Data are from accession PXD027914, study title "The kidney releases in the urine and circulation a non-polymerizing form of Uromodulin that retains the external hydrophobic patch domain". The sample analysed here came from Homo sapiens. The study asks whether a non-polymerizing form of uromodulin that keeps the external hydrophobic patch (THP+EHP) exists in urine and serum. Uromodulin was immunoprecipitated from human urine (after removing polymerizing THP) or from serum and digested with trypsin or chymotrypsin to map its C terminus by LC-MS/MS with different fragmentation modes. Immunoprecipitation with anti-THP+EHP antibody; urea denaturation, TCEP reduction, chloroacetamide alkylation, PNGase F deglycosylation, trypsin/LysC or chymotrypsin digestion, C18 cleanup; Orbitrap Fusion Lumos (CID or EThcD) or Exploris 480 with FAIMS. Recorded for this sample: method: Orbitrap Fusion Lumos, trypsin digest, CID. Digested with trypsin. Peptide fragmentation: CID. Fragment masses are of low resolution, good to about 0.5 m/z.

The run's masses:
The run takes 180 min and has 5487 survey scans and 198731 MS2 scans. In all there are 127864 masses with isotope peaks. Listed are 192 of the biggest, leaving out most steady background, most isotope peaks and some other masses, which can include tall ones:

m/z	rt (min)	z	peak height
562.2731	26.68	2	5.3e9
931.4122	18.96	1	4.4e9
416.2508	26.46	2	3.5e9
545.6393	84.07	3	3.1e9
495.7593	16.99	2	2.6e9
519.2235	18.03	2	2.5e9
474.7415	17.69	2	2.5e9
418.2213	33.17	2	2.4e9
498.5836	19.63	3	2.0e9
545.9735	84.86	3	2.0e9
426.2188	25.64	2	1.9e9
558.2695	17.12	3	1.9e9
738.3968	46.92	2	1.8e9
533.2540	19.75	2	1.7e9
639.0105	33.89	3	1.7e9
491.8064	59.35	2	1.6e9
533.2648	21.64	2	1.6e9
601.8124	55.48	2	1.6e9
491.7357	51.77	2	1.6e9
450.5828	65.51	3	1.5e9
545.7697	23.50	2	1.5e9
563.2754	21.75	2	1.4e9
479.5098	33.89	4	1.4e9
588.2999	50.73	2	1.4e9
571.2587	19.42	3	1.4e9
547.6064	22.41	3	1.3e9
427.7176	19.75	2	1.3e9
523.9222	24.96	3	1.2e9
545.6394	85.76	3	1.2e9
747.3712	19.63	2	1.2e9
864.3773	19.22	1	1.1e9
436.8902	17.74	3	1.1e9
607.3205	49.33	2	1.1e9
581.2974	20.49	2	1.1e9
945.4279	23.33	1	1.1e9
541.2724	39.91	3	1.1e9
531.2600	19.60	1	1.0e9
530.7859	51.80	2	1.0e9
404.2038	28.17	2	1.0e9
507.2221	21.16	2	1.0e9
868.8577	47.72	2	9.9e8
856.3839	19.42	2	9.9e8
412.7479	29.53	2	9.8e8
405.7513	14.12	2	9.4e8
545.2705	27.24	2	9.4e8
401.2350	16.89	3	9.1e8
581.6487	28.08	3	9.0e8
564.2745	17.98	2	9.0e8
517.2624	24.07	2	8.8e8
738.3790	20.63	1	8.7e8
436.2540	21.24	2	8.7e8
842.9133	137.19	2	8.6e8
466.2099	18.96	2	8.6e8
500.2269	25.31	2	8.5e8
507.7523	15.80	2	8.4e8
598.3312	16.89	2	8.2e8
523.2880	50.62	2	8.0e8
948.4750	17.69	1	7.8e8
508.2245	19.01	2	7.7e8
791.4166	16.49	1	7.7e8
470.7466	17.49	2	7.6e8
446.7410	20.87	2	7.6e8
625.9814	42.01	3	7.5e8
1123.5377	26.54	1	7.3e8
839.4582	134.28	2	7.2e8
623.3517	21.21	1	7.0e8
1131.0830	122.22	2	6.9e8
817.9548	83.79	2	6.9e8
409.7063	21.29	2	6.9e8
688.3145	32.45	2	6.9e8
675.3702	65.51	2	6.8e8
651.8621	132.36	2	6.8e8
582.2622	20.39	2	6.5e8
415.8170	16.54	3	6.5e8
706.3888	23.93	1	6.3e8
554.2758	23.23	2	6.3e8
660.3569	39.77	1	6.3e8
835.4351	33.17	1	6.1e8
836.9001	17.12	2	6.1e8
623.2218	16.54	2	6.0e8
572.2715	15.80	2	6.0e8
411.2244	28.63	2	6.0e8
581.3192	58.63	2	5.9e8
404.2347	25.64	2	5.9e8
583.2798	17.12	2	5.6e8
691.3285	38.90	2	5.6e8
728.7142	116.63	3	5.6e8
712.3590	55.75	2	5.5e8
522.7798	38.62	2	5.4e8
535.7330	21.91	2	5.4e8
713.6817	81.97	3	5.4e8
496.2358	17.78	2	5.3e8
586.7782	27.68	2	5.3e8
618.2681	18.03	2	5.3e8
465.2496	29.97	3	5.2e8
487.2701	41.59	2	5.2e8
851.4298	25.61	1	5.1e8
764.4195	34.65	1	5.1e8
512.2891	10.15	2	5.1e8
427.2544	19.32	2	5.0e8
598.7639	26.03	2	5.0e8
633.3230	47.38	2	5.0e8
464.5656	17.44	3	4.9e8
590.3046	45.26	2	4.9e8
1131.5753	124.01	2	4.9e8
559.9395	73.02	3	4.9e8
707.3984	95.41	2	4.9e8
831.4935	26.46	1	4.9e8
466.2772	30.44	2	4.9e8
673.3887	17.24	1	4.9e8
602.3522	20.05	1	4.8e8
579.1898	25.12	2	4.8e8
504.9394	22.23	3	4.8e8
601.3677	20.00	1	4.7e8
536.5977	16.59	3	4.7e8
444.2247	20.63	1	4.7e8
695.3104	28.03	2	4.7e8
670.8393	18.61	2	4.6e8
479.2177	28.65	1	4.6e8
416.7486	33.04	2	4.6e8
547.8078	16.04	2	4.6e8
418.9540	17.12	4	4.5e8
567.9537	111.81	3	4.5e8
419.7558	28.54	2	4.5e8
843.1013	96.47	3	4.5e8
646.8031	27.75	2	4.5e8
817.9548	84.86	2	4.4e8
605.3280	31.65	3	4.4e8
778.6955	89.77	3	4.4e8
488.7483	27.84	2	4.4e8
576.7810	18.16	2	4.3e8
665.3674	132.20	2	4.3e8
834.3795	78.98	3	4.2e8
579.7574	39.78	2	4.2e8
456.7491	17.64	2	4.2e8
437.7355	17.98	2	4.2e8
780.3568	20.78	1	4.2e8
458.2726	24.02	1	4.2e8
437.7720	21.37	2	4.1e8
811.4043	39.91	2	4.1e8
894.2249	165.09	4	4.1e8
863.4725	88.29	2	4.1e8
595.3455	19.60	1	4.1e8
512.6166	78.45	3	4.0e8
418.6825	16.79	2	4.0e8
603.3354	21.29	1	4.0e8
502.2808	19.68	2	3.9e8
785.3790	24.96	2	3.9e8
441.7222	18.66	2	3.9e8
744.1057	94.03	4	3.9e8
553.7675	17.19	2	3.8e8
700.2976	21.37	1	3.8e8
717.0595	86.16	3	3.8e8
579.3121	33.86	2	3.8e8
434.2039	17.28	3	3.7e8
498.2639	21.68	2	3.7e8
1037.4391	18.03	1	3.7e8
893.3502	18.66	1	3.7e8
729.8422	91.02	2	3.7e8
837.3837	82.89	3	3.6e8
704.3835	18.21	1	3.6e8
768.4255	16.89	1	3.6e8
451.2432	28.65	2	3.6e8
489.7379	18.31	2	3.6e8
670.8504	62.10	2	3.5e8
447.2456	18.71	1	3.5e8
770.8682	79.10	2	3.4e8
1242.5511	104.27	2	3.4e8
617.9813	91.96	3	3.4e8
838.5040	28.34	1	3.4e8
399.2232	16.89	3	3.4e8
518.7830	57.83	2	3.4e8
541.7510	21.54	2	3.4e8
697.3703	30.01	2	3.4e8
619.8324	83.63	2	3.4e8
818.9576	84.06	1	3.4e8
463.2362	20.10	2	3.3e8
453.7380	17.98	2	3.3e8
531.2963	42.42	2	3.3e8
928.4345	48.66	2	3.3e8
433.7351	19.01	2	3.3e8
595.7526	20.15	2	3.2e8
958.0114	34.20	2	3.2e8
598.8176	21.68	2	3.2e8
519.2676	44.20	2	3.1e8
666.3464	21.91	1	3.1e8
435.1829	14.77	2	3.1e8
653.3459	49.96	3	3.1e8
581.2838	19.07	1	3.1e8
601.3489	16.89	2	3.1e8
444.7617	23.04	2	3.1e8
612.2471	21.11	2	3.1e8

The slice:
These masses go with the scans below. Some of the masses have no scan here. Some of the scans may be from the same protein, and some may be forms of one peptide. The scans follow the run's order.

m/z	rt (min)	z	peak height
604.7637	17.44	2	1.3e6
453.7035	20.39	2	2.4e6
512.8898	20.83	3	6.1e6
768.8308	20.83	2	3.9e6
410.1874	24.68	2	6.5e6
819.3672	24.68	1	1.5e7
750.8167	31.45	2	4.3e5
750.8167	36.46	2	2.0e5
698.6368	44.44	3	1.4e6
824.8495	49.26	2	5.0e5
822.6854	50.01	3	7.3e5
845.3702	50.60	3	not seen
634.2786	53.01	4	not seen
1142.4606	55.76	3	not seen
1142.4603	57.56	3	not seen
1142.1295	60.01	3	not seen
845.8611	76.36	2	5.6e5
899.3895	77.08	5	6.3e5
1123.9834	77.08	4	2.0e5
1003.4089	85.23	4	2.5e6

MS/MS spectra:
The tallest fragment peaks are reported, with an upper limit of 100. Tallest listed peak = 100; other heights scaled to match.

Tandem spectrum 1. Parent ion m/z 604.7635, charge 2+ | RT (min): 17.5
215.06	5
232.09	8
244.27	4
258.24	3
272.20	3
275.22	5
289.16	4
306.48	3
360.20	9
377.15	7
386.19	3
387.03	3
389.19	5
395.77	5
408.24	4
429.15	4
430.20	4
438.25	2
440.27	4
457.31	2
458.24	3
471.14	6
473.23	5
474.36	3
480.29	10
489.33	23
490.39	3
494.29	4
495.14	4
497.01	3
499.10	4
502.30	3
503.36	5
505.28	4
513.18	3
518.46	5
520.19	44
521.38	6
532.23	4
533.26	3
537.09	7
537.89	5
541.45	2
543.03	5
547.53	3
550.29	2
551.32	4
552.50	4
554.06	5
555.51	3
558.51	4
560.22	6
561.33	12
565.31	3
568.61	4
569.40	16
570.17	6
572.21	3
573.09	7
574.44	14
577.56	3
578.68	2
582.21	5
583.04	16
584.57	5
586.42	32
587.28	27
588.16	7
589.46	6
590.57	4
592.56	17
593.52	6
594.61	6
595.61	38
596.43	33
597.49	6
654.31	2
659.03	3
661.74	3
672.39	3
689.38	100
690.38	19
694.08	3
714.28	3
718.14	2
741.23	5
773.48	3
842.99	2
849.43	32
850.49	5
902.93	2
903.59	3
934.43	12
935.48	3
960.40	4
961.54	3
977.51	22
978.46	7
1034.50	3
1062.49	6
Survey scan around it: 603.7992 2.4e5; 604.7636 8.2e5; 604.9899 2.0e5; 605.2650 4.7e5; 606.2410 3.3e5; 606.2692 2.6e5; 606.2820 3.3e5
Top hit: AC(cam)QC(cam)PPGYQK
P(correct): 99%
From: EGF-containing fibulin-like extracellular matrix protein 1 (EFEMP1, Q12805)
Ions assigned: {"y2": 275.22, "y3": 438.25, "y6": 689.38, "y7": 849.43, "y8": 977.51, "y8^2": 489.33, "y9^2": 569.40, "b2": 232.09, "b3": 360.20, "b4": 520.19, "b6": 714.28, "b8": 934.43, "b9": 1062.49, "y2-NH3": 258.24, "y6-NH3": 672.39, "prec-H2O^2": 595.61, "b4 iso1": 521.38, "y6 iso1": 690.38, "y7 iso1": 850.49, "b8 iso1": 935.48, "y8 iso1": 978.46}

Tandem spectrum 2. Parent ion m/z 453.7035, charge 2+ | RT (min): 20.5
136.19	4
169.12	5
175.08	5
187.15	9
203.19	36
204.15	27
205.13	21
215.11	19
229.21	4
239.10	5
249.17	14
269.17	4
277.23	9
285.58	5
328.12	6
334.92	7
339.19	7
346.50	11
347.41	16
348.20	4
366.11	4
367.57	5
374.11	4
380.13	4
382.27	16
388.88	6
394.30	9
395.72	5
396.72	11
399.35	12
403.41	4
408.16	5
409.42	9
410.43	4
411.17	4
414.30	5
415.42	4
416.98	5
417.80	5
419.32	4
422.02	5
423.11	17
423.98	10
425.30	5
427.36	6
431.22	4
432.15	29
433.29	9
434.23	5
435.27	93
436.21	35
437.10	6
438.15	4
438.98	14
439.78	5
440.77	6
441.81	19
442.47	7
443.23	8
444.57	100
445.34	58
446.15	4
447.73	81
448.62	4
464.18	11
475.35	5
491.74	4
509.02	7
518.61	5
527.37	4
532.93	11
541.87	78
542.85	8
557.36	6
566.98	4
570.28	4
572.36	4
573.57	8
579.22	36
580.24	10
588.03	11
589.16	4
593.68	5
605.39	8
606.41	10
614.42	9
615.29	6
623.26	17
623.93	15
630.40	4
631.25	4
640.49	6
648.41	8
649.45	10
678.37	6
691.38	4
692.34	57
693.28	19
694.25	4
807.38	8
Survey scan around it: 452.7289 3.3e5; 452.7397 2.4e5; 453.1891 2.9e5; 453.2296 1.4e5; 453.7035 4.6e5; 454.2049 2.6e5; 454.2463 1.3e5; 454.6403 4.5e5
Top hit: VDIDEC(cam)R
P(correct): 99%
From: a variant or close relative of EGF-containing fibulin-like extracellular matrix protein 1 (EFEMP1, Q12805)
Ions assigned: {"y1": 175.08, "y3": 464.18, "y4": 579.22, "y5": 692.34, "y6": 807.38, "b2": 215.11, "b3": 328.12, "b4": 443.23, "b5": 572.36, "b4-H2O": 425.30, "a2": 187.15, "prec-H2O^2": 444.57, "y4 iso1": 580.24, "y5 iso1": 693.28}

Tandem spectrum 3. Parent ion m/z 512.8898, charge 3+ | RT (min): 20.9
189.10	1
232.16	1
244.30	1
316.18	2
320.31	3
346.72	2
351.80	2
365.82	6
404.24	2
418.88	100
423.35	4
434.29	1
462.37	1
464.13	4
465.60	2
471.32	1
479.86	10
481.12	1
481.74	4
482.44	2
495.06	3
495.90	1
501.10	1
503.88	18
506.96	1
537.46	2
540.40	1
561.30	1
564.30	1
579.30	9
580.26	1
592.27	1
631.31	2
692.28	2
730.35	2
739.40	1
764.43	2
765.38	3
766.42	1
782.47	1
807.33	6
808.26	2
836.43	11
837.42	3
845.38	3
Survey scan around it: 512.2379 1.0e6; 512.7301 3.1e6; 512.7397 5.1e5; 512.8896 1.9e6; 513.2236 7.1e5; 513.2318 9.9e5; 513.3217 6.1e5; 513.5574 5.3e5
Compared with scan 2, this peptide measures about 630.26 Da heavier. Recurring here: scan 2's y3, y4 and y6. Moved by the same mass: scan 2's b2 to 845.38 (b7 here).
Top hit: RGEQC(cam)VDIDEC(cam)R
P(correct): 99%
From: a variant or close relative of EGF-containing fibulin-like extracellular matrix protein 1 (EFEMP1, Q12805)
Ions assigned: {"y3": 464.13, "y4": 579.30, "y5^2": 346.72, "y6": 807.33, "y6^2": 404.24, "b5": 631.31, "b6": 730.35, "b6^2": 365.82, "b7": 845.38, "b7^2": 423.35, "b8^2": 479.86, "b9^2": 537.46, "y4 iso1": 580.26, "y6 iso1": 808.26}

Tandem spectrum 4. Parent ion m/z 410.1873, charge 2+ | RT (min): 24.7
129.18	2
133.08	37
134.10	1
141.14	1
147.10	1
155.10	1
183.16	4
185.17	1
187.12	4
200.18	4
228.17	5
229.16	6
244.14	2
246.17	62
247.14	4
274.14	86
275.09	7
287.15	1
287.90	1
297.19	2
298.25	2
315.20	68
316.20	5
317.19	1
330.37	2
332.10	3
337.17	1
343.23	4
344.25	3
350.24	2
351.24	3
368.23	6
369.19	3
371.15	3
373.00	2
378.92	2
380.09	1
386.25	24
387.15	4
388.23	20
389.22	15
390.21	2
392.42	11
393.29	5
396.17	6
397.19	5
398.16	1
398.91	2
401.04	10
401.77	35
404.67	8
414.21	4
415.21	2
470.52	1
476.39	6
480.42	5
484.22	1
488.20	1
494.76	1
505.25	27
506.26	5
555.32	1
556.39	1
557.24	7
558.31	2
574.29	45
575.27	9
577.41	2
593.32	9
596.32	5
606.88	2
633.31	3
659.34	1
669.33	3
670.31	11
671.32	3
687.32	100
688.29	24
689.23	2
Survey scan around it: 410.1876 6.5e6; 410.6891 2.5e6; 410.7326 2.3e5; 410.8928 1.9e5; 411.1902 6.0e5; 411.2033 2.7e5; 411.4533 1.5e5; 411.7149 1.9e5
Top hit: ADQVC(cam)IN
P(correct): 98%
From: EGF-containing fibulin-like extracellular matrix protein 1 (EFEMP1, Q12805)
Ions assigned: {"y1": 133.08, "y2": 246.17, "y4": 505.25, "y5": 633.31, "b2": 187.12, "b3": 315.20, "b4": 414.21, "b5": 574.29, "b6": 687.32, "y2-H2O": 228.17, "y2-NH3": 229.16, "y3-H2O": 388.23, "b3-H2O": 297.19, "b4-H2O": 396.17, "b5-NH3": 557.24, "b6-H2O": 669.33, "b6-NH3": 670.31, "a4": 386.25, "prec-H2O^2": 401.04, "y4 iso1": 506.26, "b5-NH3 iso1": 558.31, "b5 iso1": 575.27, "b6-NH3 iso1": 671.32, "b6 iso1": 688.29}

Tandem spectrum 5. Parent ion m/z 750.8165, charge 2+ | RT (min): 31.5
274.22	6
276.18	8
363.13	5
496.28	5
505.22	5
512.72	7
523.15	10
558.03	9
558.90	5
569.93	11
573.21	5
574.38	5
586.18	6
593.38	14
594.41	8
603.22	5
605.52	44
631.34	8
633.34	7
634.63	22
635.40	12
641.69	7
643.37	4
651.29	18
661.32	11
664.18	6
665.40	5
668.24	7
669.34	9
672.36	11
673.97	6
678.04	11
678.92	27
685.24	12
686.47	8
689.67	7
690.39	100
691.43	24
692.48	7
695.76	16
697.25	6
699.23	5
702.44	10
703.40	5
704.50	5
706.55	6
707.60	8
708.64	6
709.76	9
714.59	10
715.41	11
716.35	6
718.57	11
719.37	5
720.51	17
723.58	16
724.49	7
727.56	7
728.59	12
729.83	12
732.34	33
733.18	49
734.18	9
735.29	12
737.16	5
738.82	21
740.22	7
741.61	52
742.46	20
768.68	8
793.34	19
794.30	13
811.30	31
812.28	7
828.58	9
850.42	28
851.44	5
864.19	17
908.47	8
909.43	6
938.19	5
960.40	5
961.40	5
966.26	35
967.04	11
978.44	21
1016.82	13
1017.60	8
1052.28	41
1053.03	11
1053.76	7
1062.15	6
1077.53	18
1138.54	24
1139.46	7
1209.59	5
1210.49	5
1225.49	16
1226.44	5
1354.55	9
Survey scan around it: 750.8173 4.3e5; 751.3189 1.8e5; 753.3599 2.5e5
Top hit: GSFAC(cam)QC(cam)PPGYQ(deam)K
P(correct): 98%
From: EGF-containing fibulin-like extracellular matrix protein 1 (EFEMP1, Q12805)
Ions assigned: {"y2": 276.18, "y4": 496.28, "y5": 593.38, "y6": 690.39, "y7": 850.42, "y8": 978.44, "y9": 1138.54, "y9^2": 569.93, "y10": 1209.59, "y10^2": 605.52, "y11^2": 678.92, "b4": 363.13, "b5": 523.15, "b6": 651.29, "b7": 811.30, "b8": 908.47, "b11": 1225.49, "b12": 1354.55, "y6-H2O": 672.36, "y8-NH3": 961.40, "b3-H2O": 274.22, "b5-H2O": 505.22, "b6-H2O": 633.34, "b7-H2O": 793.34, "prec-H2O^2": 741.61, "y6 iso1": 691.43, "b7 iso1": 812.28, "y7 iso1": 851.44, "b8 iso1": 909.43, "y9 iso1": 1139.46, "y10 iso1": 1210.49, "b11 iso1": 1226.44}

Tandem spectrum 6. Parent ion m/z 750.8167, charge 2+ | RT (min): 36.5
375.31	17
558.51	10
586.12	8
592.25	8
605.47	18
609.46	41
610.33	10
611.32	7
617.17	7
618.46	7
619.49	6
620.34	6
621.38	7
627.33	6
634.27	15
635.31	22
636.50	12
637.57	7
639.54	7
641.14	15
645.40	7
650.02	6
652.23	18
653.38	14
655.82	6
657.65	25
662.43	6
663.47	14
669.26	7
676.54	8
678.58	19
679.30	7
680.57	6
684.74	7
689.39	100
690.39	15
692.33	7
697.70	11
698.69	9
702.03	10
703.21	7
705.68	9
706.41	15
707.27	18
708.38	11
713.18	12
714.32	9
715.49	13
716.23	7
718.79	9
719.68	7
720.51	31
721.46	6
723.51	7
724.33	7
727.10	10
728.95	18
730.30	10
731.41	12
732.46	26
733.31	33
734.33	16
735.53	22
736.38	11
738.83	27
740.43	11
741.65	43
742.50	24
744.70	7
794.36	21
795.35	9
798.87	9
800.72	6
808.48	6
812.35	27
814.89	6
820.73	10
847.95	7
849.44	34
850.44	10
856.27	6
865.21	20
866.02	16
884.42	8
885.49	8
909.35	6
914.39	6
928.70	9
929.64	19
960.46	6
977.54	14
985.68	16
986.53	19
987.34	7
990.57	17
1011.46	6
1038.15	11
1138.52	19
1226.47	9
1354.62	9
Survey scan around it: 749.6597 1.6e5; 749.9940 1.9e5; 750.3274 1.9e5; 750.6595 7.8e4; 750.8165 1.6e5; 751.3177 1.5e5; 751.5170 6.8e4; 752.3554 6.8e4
Same precursor as scan 5, but 5 min later. A modification may sit on another residue here, which would move the fragments between the two sites. Shared peaks include scan 5's b12, y9 and y10^2.
Top hit: GSFAC(cam)Q(deam)C(cam)PPGYQK
P(correct): 95%
From: EGF-containing fibulin-like extracellular matrix protein 1 (EFEMP1, Q12805)
Ions assigned: {"y5": 592.25, "y6": 689.39, "y7": 849.44, "y9": 1138.52, "y10^2": 605.47, "b6": 652.23, "b7": 812.35, "b8": 909.35, "b11": 1226.47, "b12": 1354.62, "y8-H2O": 960.46, "b6-H2O": 634.27, "b6-NH3": 635.31, "b7-H2O": 794.36, "prec-H2O^2": 741.65, "b6-NH3 iso1": 636.50, "y6 iso1": 690.39, "b7-H2O iso1": 795.35, "y7 iso1": 850.44}

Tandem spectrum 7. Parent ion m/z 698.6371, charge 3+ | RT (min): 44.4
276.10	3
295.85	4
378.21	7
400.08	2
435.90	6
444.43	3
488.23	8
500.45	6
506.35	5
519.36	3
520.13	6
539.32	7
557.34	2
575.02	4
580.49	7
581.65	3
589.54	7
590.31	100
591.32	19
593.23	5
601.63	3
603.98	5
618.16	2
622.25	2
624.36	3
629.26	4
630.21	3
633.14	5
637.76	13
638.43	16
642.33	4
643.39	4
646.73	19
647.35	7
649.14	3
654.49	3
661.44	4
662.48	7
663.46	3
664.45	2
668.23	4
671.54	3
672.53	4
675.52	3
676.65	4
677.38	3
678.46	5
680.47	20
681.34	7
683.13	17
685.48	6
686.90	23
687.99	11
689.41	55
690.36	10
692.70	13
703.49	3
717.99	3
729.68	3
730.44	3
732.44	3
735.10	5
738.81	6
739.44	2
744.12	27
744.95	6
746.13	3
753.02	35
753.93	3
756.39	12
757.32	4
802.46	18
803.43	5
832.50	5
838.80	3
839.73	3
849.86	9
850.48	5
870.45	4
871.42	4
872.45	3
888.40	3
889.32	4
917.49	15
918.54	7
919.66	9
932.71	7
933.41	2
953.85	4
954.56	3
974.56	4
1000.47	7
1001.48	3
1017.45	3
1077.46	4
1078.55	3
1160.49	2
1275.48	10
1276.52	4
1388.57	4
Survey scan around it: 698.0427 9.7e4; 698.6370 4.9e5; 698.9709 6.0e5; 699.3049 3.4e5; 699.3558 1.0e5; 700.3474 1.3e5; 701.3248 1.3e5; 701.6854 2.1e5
Top hit: QQC(cam)KDIDEC(cam)DIVPDAC(cam)K
P(correct): 99%
From: EGF-containing fibulin-like extracellular matrix protein 1 (EFEMP1, Q12805)
Ions assigned: {"y3": 378.21, "y5": 590.31, "y6": 689.41, "y7": 802.46, "y8": 917.49, "y9": 1077.46, "y9^2": 539.32, "y11^2": 661.44, "y12^2": 717.99, "y15^2": 919.66, "b7": 888.40, "b8": 1017.45, "b10^2": 646.73, "b12^2": 753.02, "b5-H2O": 642.33, "b6-NH3": 756.39, "b7-H2O": 870.45, "b10-NH3": 1275.48, "b10-H2O^2": 637.76, "b12-H2O^2": 744.12, "b14-H2O^2": 849.86, "prec-H2O^3": 692.70, "y5 iso1": 591.32, "y6 iso1": 690.36, "b6-NH3 iso1": 757.32, "y7 iso1": 803.43, "y8 iso1": 918.54, "y9 iso1": 1078.55, "b10-NH3 iso1": 1276.52}

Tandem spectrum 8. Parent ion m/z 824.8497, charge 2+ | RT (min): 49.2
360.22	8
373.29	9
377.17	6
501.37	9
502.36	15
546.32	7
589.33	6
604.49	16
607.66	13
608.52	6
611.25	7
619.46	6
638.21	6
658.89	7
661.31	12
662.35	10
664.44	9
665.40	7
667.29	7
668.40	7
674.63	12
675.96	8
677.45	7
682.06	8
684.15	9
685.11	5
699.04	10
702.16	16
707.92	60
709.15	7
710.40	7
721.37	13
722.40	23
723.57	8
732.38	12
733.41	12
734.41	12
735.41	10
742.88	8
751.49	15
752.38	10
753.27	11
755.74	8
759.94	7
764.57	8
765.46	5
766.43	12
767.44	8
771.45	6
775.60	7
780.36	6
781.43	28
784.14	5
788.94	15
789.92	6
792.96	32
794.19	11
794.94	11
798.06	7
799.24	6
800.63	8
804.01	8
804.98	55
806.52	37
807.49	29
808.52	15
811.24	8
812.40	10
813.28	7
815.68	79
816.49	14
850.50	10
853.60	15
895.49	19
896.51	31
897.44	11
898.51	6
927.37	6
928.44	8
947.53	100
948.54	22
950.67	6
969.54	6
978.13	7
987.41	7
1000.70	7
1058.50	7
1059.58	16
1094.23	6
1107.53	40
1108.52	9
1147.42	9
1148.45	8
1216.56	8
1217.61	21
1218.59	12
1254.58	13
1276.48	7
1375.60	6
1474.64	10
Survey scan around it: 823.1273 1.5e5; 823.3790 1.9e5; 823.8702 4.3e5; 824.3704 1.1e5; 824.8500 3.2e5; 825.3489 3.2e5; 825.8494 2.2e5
Top hit: FSC(cam)M(ox)C(cam)PQGYQ(deam)VVR
P(correct): 80%
Lower-ranked matches: FSC(cam)M(ox)C(cam)PQ(deam)GYQVVR (confidence 20%)
Same sequence; the site is what is uncertain.
From: EGF-containing fibulin-like extracellular matrix protein 1 (EFEMP1, Q12805)
Ions assigned (best match): {"y3": 373.29, "y4": 502.36, "y5": 665.40, "y6": 722.40, "y7": 850.50, "y8": 947.53, "y9": 1107.53, "y10": 1254.58, "y11^2": 707.92, "y12^2": 751.49, "b5": 702.16, "b6": 799.24, "b7": 927.37, "b9": 1147.42, "b10": 1276.48, "b11": 1375.60, "b12": 1474.64, "b3-H2O": 377.17, "b5-H2O": 684.15, "prec-H2O^2": 815.68, "y6 iso1": 723.57, "y8 iso1": 948.54, "y9 iso1": 1108.52, "b9 iso1": 1148.45}

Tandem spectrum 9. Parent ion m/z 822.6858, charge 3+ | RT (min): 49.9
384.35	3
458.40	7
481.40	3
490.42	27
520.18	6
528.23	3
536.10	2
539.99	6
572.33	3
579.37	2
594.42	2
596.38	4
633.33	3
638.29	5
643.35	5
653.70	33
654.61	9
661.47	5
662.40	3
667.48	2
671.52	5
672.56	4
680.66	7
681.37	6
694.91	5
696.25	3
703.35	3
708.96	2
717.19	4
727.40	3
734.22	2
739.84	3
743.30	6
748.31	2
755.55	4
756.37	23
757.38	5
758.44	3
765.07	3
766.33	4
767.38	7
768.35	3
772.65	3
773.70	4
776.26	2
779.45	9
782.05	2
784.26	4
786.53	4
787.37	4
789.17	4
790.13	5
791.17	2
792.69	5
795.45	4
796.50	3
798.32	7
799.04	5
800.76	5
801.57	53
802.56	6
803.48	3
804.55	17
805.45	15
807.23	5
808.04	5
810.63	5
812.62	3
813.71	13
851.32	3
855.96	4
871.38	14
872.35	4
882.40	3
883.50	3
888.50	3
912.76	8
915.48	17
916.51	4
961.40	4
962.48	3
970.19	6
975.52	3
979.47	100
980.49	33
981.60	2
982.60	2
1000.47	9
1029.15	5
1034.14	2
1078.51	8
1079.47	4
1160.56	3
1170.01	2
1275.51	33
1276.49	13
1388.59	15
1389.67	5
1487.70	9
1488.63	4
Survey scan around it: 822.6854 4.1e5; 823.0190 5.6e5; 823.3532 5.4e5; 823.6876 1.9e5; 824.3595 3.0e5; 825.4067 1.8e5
Top hit: (pyro)-QQC(cam)KDIDEC(cam)DIVPDAC(cam)KGGM(ox)K
P(correct): 99%
From: EGF-containing fibulin-like extracellular matrix protein 1 (EFEMP1, Q12805)
Ions assigned: {"y7": 767.38, "y8": 882.40, "y9": 979.47, "y9^2": 490.42, "y10": 1078.51, "y11^2": 596.38, "y12^2": 653.70, "y15^2": 855.96, "y18^2": 1034.14, "b4": 528.23, "b5": 643.35, "b6": 756.37, "b7": 871.38, "b8": 1000.47, "b10": 1275.51, "b10^2": 638.29, "b11": 1388.59, "b12": 1487.70, "b6 iso1": 757.38, "y7 iso1": 768.35, "b7 iso1": 872.35, "y9 iso1": 980.49, "y10 iso1": 1079.47, "b10 iso1": 1276.49, "b11 iso1": 1389.67, "b12 iso1": 1488.63}

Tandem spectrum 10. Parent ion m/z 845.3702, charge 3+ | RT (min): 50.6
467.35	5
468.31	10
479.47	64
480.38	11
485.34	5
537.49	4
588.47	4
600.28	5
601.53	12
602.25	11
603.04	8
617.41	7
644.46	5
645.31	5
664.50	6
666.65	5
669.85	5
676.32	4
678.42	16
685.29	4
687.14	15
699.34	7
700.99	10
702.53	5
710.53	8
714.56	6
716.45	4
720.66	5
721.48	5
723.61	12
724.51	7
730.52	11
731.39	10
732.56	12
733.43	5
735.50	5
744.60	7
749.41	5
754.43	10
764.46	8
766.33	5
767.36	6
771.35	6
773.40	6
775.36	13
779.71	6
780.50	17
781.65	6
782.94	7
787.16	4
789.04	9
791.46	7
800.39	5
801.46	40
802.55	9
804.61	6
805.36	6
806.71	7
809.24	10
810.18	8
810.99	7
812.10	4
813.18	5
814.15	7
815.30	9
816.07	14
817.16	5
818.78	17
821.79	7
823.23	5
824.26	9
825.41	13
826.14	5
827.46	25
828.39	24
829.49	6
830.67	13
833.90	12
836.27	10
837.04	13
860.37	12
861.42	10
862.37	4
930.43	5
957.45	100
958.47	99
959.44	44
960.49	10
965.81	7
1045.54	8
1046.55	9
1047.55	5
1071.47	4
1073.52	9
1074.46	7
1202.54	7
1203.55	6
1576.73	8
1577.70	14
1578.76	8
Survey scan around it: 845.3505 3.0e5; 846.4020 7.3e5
Top hit: RGEQ(deam)C(cam)VDIDEC(cam)TIPPYC(cam)HQR
P(correct): 30%
Lower-ranked matches: RGEQC(cam)VDIDEC(cam)TIPPYC(cam)HQR via the M+1 peak (confidence 30%); RGEQC(cam)VDIDEC(cam)TIPPYC(cam)HQ(deam)R (confidence 5%); none of these (confidence 35%)
From: EGF-containing fibulin-like extracellular matrix protein 1 (EFEMP1, Q12805), if the peptide is right
Ions assigned (best match): {"y4": 600.28, "y6": 860.37, "y7": 957.45, "y7^2": 479.47, "b13": 1577.70, "b13-H2O^2": 780.50, "a9": 1046.55, "b10^2 or y14^3": 602.25, "b13 iso1": 1578.76}

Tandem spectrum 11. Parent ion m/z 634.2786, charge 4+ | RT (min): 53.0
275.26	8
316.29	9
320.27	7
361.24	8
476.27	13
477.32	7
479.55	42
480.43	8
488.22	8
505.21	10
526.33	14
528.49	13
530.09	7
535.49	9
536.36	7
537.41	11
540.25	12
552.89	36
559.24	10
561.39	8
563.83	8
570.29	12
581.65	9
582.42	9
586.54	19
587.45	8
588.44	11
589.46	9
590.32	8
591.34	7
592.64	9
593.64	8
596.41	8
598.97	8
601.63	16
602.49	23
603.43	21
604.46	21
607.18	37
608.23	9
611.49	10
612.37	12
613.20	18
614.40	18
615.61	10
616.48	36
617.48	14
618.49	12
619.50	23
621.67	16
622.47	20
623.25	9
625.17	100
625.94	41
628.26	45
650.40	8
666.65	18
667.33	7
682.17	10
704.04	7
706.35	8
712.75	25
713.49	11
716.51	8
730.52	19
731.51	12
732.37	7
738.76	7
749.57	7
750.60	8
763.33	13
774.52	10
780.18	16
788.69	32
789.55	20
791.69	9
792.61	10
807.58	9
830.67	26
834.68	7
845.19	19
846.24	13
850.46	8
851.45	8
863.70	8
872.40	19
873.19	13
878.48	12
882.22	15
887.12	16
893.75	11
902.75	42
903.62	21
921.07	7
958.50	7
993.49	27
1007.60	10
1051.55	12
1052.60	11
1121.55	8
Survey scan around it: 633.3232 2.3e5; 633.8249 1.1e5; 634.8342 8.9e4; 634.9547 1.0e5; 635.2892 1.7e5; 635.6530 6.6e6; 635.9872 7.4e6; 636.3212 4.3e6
Top hit: RGEQC(cam)VDIDEC(cam)TIPPYC(cam)HQ(deam)R
P(correct): 30%
Lower-ranked matches: R(cit)GEQC(cam)VDIDEC(cam)TIPPYC(cam)HQR (confidence 15%); RGEQ(deam)C(cam)VDIDEC(cam)TIPPYC(cam)HQR (confidence 10%); none of these (confidence 45%)
Same sequence; the site is what is uncertain.
From: EGF-containing fibulin-like extracellular matrix protein 1 (EFEMP1, Q12805), if the peptide is right
Ions assigned (best match): {"y14^2": 902.75, "b5^2": 316.29, "b9^2": 537.41, "b8^2 or y7^2": 479.55, "y12^2 or b13^2": 788.69}

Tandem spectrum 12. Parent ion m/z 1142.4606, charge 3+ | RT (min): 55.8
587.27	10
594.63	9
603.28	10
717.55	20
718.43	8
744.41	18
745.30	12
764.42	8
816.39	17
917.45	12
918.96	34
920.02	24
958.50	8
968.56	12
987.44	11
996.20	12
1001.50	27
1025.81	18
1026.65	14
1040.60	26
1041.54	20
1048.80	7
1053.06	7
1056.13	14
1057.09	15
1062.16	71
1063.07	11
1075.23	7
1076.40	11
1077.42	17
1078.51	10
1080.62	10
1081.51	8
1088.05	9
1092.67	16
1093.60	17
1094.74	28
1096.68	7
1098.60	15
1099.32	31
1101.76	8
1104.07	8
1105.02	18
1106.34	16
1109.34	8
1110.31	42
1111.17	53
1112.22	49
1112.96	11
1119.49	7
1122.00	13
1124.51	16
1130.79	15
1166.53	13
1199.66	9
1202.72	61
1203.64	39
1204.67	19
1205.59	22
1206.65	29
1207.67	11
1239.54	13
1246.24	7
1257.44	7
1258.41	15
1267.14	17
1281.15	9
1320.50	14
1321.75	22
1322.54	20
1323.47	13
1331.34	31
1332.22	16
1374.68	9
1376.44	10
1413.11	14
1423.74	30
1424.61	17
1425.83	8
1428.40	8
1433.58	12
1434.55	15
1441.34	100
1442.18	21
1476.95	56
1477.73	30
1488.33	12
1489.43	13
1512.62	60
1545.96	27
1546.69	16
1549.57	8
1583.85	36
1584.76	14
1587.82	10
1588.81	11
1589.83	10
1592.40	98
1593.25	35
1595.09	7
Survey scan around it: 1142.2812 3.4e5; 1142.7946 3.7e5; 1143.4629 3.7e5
Top hit: IQC(cam)AAGYEQSEHN(deam)VC(cam)QDIDEC(cam)TAGTHN(deam)C(cam)R
P(correct): 70%
Lower-ranked matches: IQC(cam)AAGYEQ(deam)SEHNVC(cam)QDIDEC(cam)TAGTHN(deam)C(cam)R (confidence 20%); IQC(cam)AAGYEQSEHNVC(cam)Q(deam)DIDEC(cam)TAGTHN(deam)C(cam)R (confidence 10%)
Same sequence; the site is what is uncertain.
From: EGF-containing fibulin-like extracellular matrix protein 1 (EFEMP1, Q12805)
Ions assigned (best match): {"y4": 587.27, "y7": 816.39, "y8": 917.45, "y9": 1077.42, "y10": 1206.65, "y12": 1434.55, "y13": 1549.57, "y20^2": 1202.72, "y21^2": 1267.14, "y22^2": 1331.34, "y23^2": 1413.11, "y24^2": 1441.34, "y25^2": 1476.95, "y26^2": 1512.62, "y27^2": 1592.40, "y27^3": 1062.16, "b7": 764.42, "b12": 1374.68, "b18^2": 1053.06, "b19^2": 1110.31, "y9 iso1": 1078.51, "y10 iso1": 1207.67}

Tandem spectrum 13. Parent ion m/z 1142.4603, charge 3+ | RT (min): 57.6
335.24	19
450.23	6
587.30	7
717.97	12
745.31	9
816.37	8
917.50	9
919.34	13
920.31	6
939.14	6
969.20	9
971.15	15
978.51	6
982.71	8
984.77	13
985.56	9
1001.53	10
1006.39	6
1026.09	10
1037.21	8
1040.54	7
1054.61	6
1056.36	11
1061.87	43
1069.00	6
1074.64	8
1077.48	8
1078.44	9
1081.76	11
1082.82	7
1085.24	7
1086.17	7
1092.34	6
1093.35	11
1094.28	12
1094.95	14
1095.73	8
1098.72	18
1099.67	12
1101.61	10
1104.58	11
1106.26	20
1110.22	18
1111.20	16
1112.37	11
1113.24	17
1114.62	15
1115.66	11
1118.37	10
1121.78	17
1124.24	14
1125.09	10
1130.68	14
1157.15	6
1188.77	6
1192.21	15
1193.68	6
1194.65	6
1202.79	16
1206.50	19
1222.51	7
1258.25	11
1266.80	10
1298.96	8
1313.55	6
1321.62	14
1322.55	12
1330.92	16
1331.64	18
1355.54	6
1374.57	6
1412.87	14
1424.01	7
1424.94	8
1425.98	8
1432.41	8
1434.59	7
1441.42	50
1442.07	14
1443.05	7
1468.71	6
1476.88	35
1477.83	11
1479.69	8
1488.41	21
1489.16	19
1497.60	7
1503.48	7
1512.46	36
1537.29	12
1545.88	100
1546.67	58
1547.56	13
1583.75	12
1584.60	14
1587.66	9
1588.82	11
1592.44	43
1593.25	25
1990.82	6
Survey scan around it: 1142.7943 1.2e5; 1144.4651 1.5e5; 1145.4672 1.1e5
Top hit: IQC(cam)AAGYEQSEHN(deam)VC(cam)QDIDEC(cam)TAGTHN(deam)C(cam)R
P(correct): 60%
Lower-ranked matches: IQC(cam)AAGYEQSEHNVC(cam)QDIDEC(cam)TAGTHN(deam)C(cam)R via the M+1 peak (confidence 25%); IQC(cam)AAGYEQSEHNVC(cam)Q(deam)DIDEC(cam)TAGTHN(deam)C(cam)R (confidence 5%); IQC(cam)AAGYEQ(deam)SEHNVC(cam)QDIDEC(cam)TAGTHN(deam)C(cam)R (confidence 5%)
From: EGF-containing fibulin-like extracellular matrix protein 1 (EFEMP1, Q12805)
Ions assigned (best match): {"y2": 335.24, "y3": 450.23, "y4": 587.30, "y6": 745.31, "y7": 816.37, "y8": 917.50, "y9": 1077.48, "y10": 1206.50, "y11": 1321.62, "y12": 1434.59, "y12^2": 717.97, "y15^2": 919.34, "y16^2": 969.20, "y18^2": 1094.95, "y22^2": 1331.64, "y24^2": 1441.42, "y25^2": 1476.88, "y26^2": 1512.46, "y27^2": 1592.44, "b12": 1374.57, "b14": 1588.82, "b16^2": 939.14, "b27^2": 1545.88, "y21-H2O^2": 1258.25, "y27-H2O^2": 1583.75, "b19-H2O^2": 1101.61, "b26-H2O^2": 1479.69, "b27-H2O^2": 1537.29, "y11 iso1": 1322.55}

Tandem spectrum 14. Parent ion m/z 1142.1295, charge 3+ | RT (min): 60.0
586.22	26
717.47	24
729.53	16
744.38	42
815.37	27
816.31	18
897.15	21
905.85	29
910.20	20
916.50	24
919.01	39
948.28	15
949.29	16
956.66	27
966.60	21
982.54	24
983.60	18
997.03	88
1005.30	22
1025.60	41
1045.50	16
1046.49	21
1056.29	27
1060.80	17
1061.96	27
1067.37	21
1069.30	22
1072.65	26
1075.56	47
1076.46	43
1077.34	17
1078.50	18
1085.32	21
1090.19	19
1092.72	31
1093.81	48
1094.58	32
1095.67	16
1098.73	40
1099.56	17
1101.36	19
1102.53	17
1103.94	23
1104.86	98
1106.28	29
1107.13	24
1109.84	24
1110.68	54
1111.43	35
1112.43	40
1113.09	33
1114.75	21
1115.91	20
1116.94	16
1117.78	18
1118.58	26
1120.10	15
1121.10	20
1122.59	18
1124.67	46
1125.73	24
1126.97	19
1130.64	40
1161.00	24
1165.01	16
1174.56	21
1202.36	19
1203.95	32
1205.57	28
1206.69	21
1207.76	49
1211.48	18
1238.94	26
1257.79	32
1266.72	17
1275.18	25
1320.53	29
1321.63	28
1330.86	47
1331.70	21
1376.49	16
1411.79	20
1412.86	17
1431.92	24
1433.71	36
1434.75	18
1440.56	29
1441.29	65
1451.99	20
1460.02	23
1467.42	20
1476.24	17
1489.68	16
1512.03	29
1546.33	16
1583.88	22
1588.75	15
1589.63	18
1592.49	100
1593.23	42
Top hit: IQC(cam)AAGYEQSEHN(deam)VC(cam)QDIDEC(cam)TAGTHNC(cam)R
P(correct): 55%
Lower-ranked matches: IQC(cam)AAGYEQ(deam)SEHNVC(cam)QDIDEC(cam)TAGTHNC(cam)R (confidence 35%)
Same sequence; the site is what is uncertain.
From: EGF-containing fibulin-like extracellular matrix protein 1 (EFEMP1, Q12805)
Ions assigned (best match): {"y4": 586.22, "y6": 744.38, "y7": 815.37, "y8": 916.50, "y10": 1205.57, "y11": 1320.53, "y12": 1433.71, "y15^2": 919.01, "y21^2": 1266.72, "y22^2": 1330.86, "y24^2": 1441.29, "y27^2": 1592.49, "y28^3": 1104.86, "b13": 1489.68, "b14": 1588.75, "b19^2": 1110.68, "y7 iso1": 816.31, "y10 iso1": 1206.69, "y11 iso1": 1321.63, "y12 iso1": 1434.75, "b14 iso1": 1589.63}

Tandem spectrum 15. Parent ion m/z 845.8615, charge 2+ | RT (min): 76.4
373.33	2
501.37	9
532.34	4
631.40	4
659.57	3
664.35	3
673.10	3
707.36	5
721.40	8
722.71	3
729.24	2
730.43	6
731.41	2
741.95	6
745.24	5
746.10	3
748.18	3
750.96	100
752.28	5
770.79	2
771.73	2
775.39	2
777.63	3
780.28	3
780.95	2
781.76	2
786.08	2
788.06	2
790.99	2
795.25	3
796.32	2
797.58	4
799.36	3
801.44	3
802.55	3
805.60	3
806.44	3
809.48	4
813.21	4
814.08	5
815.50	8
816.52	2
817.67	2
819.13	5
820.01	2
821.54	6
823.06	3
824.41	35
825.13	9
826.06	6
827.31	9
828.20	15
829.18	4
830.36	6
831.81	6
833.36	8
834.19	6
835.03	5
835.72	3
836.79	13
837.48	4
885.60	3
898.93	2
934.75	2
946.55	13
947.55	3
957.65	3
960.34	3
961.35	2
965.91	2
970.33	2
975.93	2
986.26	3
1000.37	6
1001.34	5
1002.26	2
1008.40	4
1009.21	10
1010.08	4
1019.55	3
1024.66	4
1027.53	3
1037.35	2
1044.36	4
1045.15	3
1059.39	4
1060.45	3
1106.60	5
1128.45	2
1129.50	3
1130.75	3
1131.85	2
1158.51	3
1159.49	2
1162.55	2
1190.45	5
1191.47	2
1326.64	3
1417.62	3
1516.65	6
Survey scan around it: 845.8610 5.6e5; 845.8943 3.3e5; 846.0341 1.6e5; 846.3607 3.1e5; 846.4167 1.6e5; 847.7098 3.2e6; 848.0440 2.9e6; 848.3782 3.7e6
Top hit: (carb)-FSC(cam)M(ox)C(cam)PQGYQVVR
P(correct): 90%
From: EGF-containing fibulin-like extracellular matrix protein 1 (EFEMP1, Q12805)
Ions assigned: {"y3": 373.33, "y4": 501.37, "y5": 664.35, "y6": 721.40, "y8": 946.55, "y9": 1106.60, "y12^2": 750.96, "b5": 745.24, "b7": 970.33, "b9": 1190.45, "b11": 1417.62, "b12": 1516.65, "b6-H2O": 824.41, "prec-H2O^2": 836.79, "b5 iso1": 746.10, "y8 iso1": 947.55, "b9 iso1": 1191.47}

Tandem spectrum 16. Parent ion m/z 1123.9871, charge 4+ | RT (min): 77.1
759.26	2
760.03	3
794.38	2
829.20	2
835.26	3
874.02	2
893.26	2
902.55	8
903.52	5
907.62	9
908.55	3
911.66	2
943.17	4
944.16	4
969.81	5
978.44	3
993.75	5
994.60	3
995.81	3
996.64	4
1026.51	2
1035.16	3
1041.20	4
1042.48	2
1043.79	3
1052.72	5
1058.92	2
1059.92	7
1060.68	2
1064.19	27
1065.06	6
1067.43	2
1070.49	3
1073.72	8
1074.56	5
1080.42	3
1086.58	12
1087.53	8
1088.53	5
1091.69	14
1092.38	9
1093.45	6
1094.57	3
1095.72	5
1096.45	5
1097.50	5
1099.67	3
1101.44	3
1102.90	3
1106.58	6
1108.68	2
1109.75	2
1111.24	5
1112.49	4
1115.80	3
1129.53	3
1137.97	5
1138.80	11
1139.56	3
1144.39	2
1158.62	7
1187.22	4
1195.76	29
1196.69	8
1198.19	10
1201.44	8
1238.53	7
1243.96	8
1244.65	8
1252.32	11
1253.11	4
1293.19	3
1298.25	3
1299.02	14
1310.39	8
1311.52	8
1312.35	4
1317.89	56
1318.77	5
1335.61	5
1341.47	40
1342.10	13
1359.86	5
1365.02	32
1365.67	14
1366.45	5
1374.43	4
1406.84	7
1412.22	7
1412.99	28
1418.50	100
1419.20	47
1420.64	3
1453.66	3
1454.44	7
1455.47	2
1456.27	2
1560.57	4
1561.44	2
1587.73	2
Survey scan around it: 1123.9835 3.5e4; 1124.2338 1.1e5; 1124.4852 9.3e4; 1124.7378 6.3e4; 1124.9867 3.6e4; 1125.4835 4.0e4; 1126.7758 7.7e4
Top hit: IQC(cam)AAGYEQSEHNVC(cam)QDIDEC(cam)TAGTHNC(cam)RADQVC(cam)INLR
P(correct): 99%
From: EGF-containing fibulin-like extracellular matrix protein 1 (EFEMP1, Q12805)
Ions assigned: {"y7": 902.55, "y10": 1244.65, "y15^2": 907.62, "y18^2": 1073.72, "y20^2": 1195.76, "y21^2": 1252.32, "y27^3": 1086.58, "b14": 1587.73, "b25^2": 1419.20, "b31^3": 1198.19, "y7 iso1": 903.52}

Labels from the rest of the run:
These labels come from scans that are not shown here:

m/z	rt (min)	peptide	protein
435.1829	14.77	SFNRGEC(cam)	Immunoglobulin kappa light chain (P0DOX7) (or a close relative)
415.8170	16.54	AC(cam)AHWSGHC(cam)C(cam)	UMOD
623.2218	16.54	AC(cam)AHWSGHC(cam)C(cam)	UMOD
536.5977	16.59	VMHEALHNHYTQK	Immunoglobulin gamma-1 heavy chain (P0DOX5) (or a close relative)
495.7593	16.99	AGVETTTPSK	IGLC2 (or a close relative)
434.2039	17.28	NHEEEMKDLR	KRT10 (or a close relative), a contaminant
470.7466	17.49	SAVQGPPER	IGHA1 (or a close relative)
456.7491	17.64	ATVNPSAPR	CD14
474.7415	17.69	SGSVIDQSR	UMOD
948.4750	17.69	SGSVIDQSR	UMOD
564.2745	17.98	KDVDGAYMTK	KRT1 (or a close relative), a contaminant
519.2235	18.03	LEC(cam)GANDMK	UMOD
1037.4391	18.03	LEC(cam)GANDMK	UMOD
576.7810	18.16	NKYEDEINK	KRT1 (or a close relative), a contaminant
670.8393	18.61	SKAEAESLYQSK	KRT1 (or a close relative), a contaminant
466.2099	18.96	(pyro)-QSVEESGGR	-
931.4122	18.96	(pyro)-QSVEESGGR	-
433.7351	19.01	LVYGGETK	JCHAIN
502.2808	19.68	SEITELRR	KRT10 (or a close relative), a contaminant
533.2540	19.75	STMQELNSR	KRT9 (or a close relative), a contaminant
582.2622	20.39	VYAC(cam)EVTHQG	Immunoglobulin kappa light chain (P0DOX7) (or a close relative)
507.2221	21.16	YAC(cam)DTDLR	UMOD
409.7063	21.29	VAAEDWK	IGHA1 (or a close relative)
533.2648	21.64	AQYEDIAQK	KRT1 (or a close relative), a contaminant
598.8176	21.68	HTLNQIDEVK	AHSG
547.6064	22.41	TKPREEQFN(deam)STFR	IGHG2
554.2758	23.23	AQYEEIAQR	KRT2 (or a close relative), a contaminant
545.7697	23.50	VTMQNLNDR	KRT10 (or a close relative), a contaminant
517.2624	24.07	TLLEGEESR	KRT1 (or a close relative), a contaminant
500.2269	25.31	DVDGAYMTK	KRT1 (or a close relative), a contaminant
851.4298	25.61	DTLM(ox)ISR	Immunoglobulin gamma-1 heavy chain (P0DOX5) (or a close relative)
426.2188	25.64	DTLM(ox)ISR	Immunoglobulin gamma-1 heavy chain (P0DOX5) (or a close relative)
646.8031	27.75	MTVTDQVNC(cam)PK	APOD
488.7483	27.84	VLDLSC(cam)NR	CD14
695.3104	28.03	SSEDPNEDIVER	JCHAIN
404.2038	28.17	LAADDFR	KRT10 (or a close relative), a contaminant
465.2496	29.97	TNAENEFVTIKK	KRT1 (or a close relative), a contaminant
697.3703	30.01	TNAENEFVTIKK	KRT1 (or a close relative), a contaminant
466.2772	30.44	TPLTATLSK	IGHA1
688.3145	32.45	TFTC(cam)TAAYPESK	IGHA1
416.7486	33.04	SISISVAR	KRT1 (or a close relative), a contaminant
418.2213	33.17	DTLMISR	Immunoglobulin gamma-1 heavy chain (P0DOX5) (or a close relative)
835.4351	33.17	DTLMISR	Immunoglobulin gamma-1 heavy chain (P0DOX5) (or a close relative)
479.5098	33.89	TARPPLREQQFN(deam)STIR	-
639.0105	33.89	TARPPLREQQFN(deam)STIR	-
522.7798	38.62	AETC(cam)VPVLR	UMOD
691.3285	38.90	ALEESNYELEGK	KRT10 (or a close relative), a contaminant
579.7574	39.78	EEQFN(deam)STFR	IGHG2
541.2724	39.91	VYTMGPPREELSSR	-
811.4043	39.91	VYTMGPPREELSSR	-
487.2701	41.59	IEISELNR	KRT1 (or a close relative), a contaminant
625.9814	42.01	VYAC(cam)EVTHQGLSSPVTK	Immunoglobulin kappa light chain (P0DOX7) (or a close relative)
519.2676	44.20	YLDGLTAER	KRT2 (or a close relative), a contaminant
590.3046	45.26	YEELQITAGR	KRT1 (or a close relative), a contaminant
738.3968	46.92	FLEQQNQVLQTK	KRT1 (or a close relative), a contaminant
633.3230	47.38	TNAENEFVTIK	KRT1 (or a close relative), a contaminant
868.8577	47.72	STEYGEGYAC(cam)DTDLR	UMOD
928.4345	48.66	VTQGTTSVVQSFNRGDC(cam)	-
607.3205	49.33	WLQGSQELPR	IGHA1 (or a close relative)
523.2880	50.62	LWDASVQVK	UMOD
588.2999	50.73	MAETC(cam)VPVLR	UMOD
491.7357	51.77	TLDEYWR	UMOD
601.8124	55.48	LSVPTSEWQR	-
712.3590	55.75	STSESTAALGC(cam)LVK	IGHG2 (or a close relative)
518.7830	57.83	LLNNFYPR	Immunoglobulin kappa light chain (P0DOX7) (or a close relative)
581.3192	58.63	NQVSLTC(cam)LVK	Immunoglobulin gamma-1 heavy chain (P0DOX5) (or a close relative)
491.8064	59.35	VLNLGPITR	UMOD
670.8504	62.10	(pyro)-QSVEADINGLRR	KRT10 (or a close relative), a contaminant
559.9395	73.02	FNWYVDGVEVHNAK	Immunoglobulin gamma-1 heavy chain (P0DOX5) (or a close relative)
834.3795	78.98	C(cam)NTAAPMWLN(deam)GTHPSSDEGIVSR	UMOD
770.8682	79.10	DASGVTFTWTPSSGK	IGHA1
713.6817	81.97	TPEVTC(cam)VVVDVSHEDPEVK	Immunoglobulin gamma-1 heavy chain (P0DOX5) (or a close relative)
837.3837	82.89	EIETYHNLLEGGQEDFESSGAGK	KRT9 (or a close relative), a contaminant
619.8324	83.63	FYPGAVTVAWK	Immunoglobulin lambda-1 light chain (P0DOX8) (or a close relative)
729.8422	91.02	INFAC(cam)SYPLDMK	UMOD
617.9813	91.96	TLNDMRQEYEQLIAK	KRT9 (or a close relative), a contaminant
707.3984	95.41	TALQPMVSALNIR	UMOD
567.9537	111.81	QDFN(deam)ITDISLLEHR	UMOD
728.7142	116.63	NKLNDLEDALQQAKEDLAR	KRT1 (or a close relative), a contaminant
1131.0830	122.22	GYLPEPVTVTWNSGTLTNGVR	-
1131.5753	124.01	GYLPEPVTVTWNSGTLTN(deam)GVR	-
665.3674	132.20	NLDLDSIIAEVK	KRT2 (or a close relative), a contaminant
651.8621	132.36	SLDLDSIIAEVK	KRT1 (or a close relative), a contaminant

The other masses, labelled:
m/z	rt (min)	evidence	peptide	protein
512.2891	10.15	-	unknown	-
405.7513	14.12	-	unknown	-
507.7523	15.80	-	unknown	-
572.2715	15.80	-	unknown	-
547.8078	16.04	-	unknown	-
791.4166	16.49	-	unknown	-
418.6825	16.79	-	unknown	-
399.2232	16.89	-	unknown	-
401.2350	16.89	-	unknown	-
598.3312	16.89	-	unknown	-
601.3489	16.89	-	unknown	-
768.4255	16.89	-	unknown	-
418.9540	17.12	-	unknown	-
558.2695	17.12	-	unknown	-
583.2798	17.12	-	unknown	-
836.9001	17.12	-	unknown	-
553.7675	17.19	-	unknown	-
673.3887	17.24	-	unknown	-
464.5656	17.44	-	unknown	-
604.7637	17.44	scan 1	AC(cam)QC(cam)PPGYQK	EFEMP1
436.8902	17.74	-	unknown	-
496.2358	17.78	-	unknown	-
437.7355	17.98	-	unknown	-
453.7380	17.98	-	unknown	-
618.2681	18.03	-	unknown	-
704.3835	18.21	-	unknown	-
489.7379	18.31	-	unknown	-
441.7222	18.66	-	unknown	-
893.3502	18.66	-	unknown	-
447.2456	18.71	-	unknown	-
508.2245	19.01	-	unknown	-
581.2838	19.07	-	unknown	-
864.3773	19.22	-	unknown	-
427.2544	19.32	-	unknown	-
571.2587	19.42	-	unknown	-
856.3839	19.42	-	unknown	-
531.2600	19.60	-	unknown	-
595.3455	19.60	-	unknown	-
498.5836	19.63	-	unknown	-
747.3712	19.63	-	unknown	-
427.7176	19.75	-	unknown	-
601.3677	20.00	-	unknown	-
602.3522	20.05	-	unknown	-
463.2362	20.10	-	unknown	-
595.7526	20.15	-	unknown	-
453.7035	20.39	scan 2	VDIDEC(cam)R	a variant or close relative of EFEMP1
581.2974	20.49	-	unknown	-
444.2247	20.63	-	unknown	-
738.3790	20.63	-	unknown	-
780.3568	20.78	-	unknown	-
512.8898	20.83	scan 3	RGEQC(cam)VDIDEC(cam)R	a variant or close relative of EFEMP1
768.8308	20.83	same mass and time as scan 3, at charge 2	RGEQC(cam)VDIDEC(cam)R	a variant or close relative of EFEMP1
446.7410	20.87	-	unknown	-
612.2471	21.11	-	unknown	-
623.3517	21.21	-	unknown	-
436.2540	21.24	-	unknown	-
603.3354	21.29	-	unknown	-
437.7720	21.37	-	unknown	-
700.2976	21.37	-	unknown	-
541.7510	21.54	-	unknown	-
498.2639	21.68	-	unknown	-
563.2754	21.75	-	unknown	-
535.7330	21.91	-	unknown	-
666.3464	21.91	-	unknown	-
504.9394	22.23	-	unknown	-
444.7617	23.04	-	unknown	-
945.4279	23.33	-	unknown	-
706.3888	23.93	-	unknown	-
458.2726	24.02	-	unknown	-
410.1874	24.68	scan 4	ADQVC(cam)IN	EFEMP1
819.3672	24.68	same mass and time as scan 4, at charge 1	ADQVC(cam)IN	EFEMP1
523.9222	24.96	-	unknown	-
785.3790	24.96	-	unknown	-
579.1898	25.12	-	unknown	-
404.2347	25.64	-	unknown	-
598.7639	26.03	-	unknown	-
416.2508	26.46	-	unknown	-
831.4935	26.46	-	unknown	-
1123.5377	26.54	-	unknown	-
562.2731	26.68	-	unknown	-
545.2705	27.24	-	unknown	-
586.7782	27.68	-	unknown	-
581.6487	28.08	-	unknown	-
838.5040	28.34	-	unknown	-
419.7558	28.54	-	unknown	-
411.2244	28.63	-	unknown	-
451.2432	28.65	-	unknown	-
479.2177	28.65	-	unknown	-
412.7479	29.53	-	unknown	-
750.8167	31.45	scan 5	GSFAC(cam)QC(cam)PPGYQ(deam)K	EFEMP1
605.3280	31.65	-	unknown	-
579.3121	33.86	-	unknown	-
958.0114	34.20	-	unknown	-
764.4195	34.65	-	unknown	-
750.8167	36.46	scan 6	GSFAC(cam)Q(deam)C(cam)PPGYQK	EFEMP1
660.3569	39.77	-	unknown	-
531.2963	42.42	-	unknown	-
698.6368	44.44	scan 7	QQC(cam)KDIDEC(cam)DIVPDAC(cam)K	EFEMP1
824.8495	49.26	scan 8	FSC(cam)M(ox)C(cam)PQGYQ(deam)VVR (site uncertain)	EFEMP1
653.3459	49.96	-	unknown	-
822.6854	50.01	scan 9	(pyro)-QQC(cam)KDIDEC(cam)DIVPDAC(cam)KGGM(ox)K	EFEMP1
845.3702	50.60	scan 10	RGEQ(deam)C(cam)VDIDEC(cam)TIPPYC(cam)HQR (only a guess)	EFEMP1, if the peptide is right
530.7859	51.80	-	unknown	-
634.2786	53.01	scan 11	RGEQC(cam)VDIDEC(cam)TIPPYC(cam)HQ(deam)R (only a guess)	EFEMP1, if the peptide is right
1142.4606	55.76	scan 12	IQC(cam)AAGYEQSEHN(deam)VC(cam)QDIDEC(cam)TAGTHN(deam)C(cam)R (site uncertain)	EFEMP1
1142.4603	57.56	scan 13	IQC(cam)AAGYEQSEHN(deam)VC(cam)QDIDEC(cam)TAGTHN(deam)C(cam)R (modification uncertain)	EFEMP1
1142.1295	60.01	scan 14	IQC(cam)AAGYEQSEHN(deam)VC(cam)QDIDEC(cam)TAGTHNC(cam)R (site uncertain)	EFEMP1
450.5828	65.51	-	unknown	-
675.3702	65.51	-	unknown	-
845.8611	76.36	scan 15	(carb)-FSC(cam)M(ox)C(cam)PQGYQVVR	EFEMP1
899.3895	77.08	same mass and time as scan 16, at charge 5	IQC(cam)AAGYEQSEHNVC(cam)QDIDEC(cam)TAGTHNC(cam)RADQVC(cam)INLR	EFEMP1
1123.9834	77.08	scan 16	IQC(cam)AAGYEQSEHNVC(cam)QDIDEC(cam)TAGTHNC(cam)RADQVC(cam)INLR	EFEMP1
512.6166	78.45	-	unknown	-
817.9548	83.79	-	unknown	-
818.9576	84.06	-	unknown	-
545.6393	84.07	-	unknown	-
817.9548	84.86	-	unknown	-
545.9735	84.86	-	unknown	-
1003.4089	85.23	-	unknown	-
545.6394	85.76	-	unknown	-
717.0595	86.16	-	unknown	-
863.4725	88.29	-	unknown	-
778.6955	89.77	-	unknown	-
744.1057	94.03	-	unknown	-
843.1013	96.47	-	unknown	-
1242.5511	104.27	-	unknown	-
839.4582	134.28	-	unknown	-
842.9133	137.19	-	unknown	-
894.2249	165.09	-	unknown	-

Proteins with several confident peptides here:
- Scans 1, 2, 3, 4, 5, 6, 7, 8, 9, 12, 13, 14, 15 and 16: 10 peptides of EGF-containing fibulin-like extracellular matrix protein 1 (EFEMP1, Q12805) or of its close relatives. Scans 10 and 11 may belong here too.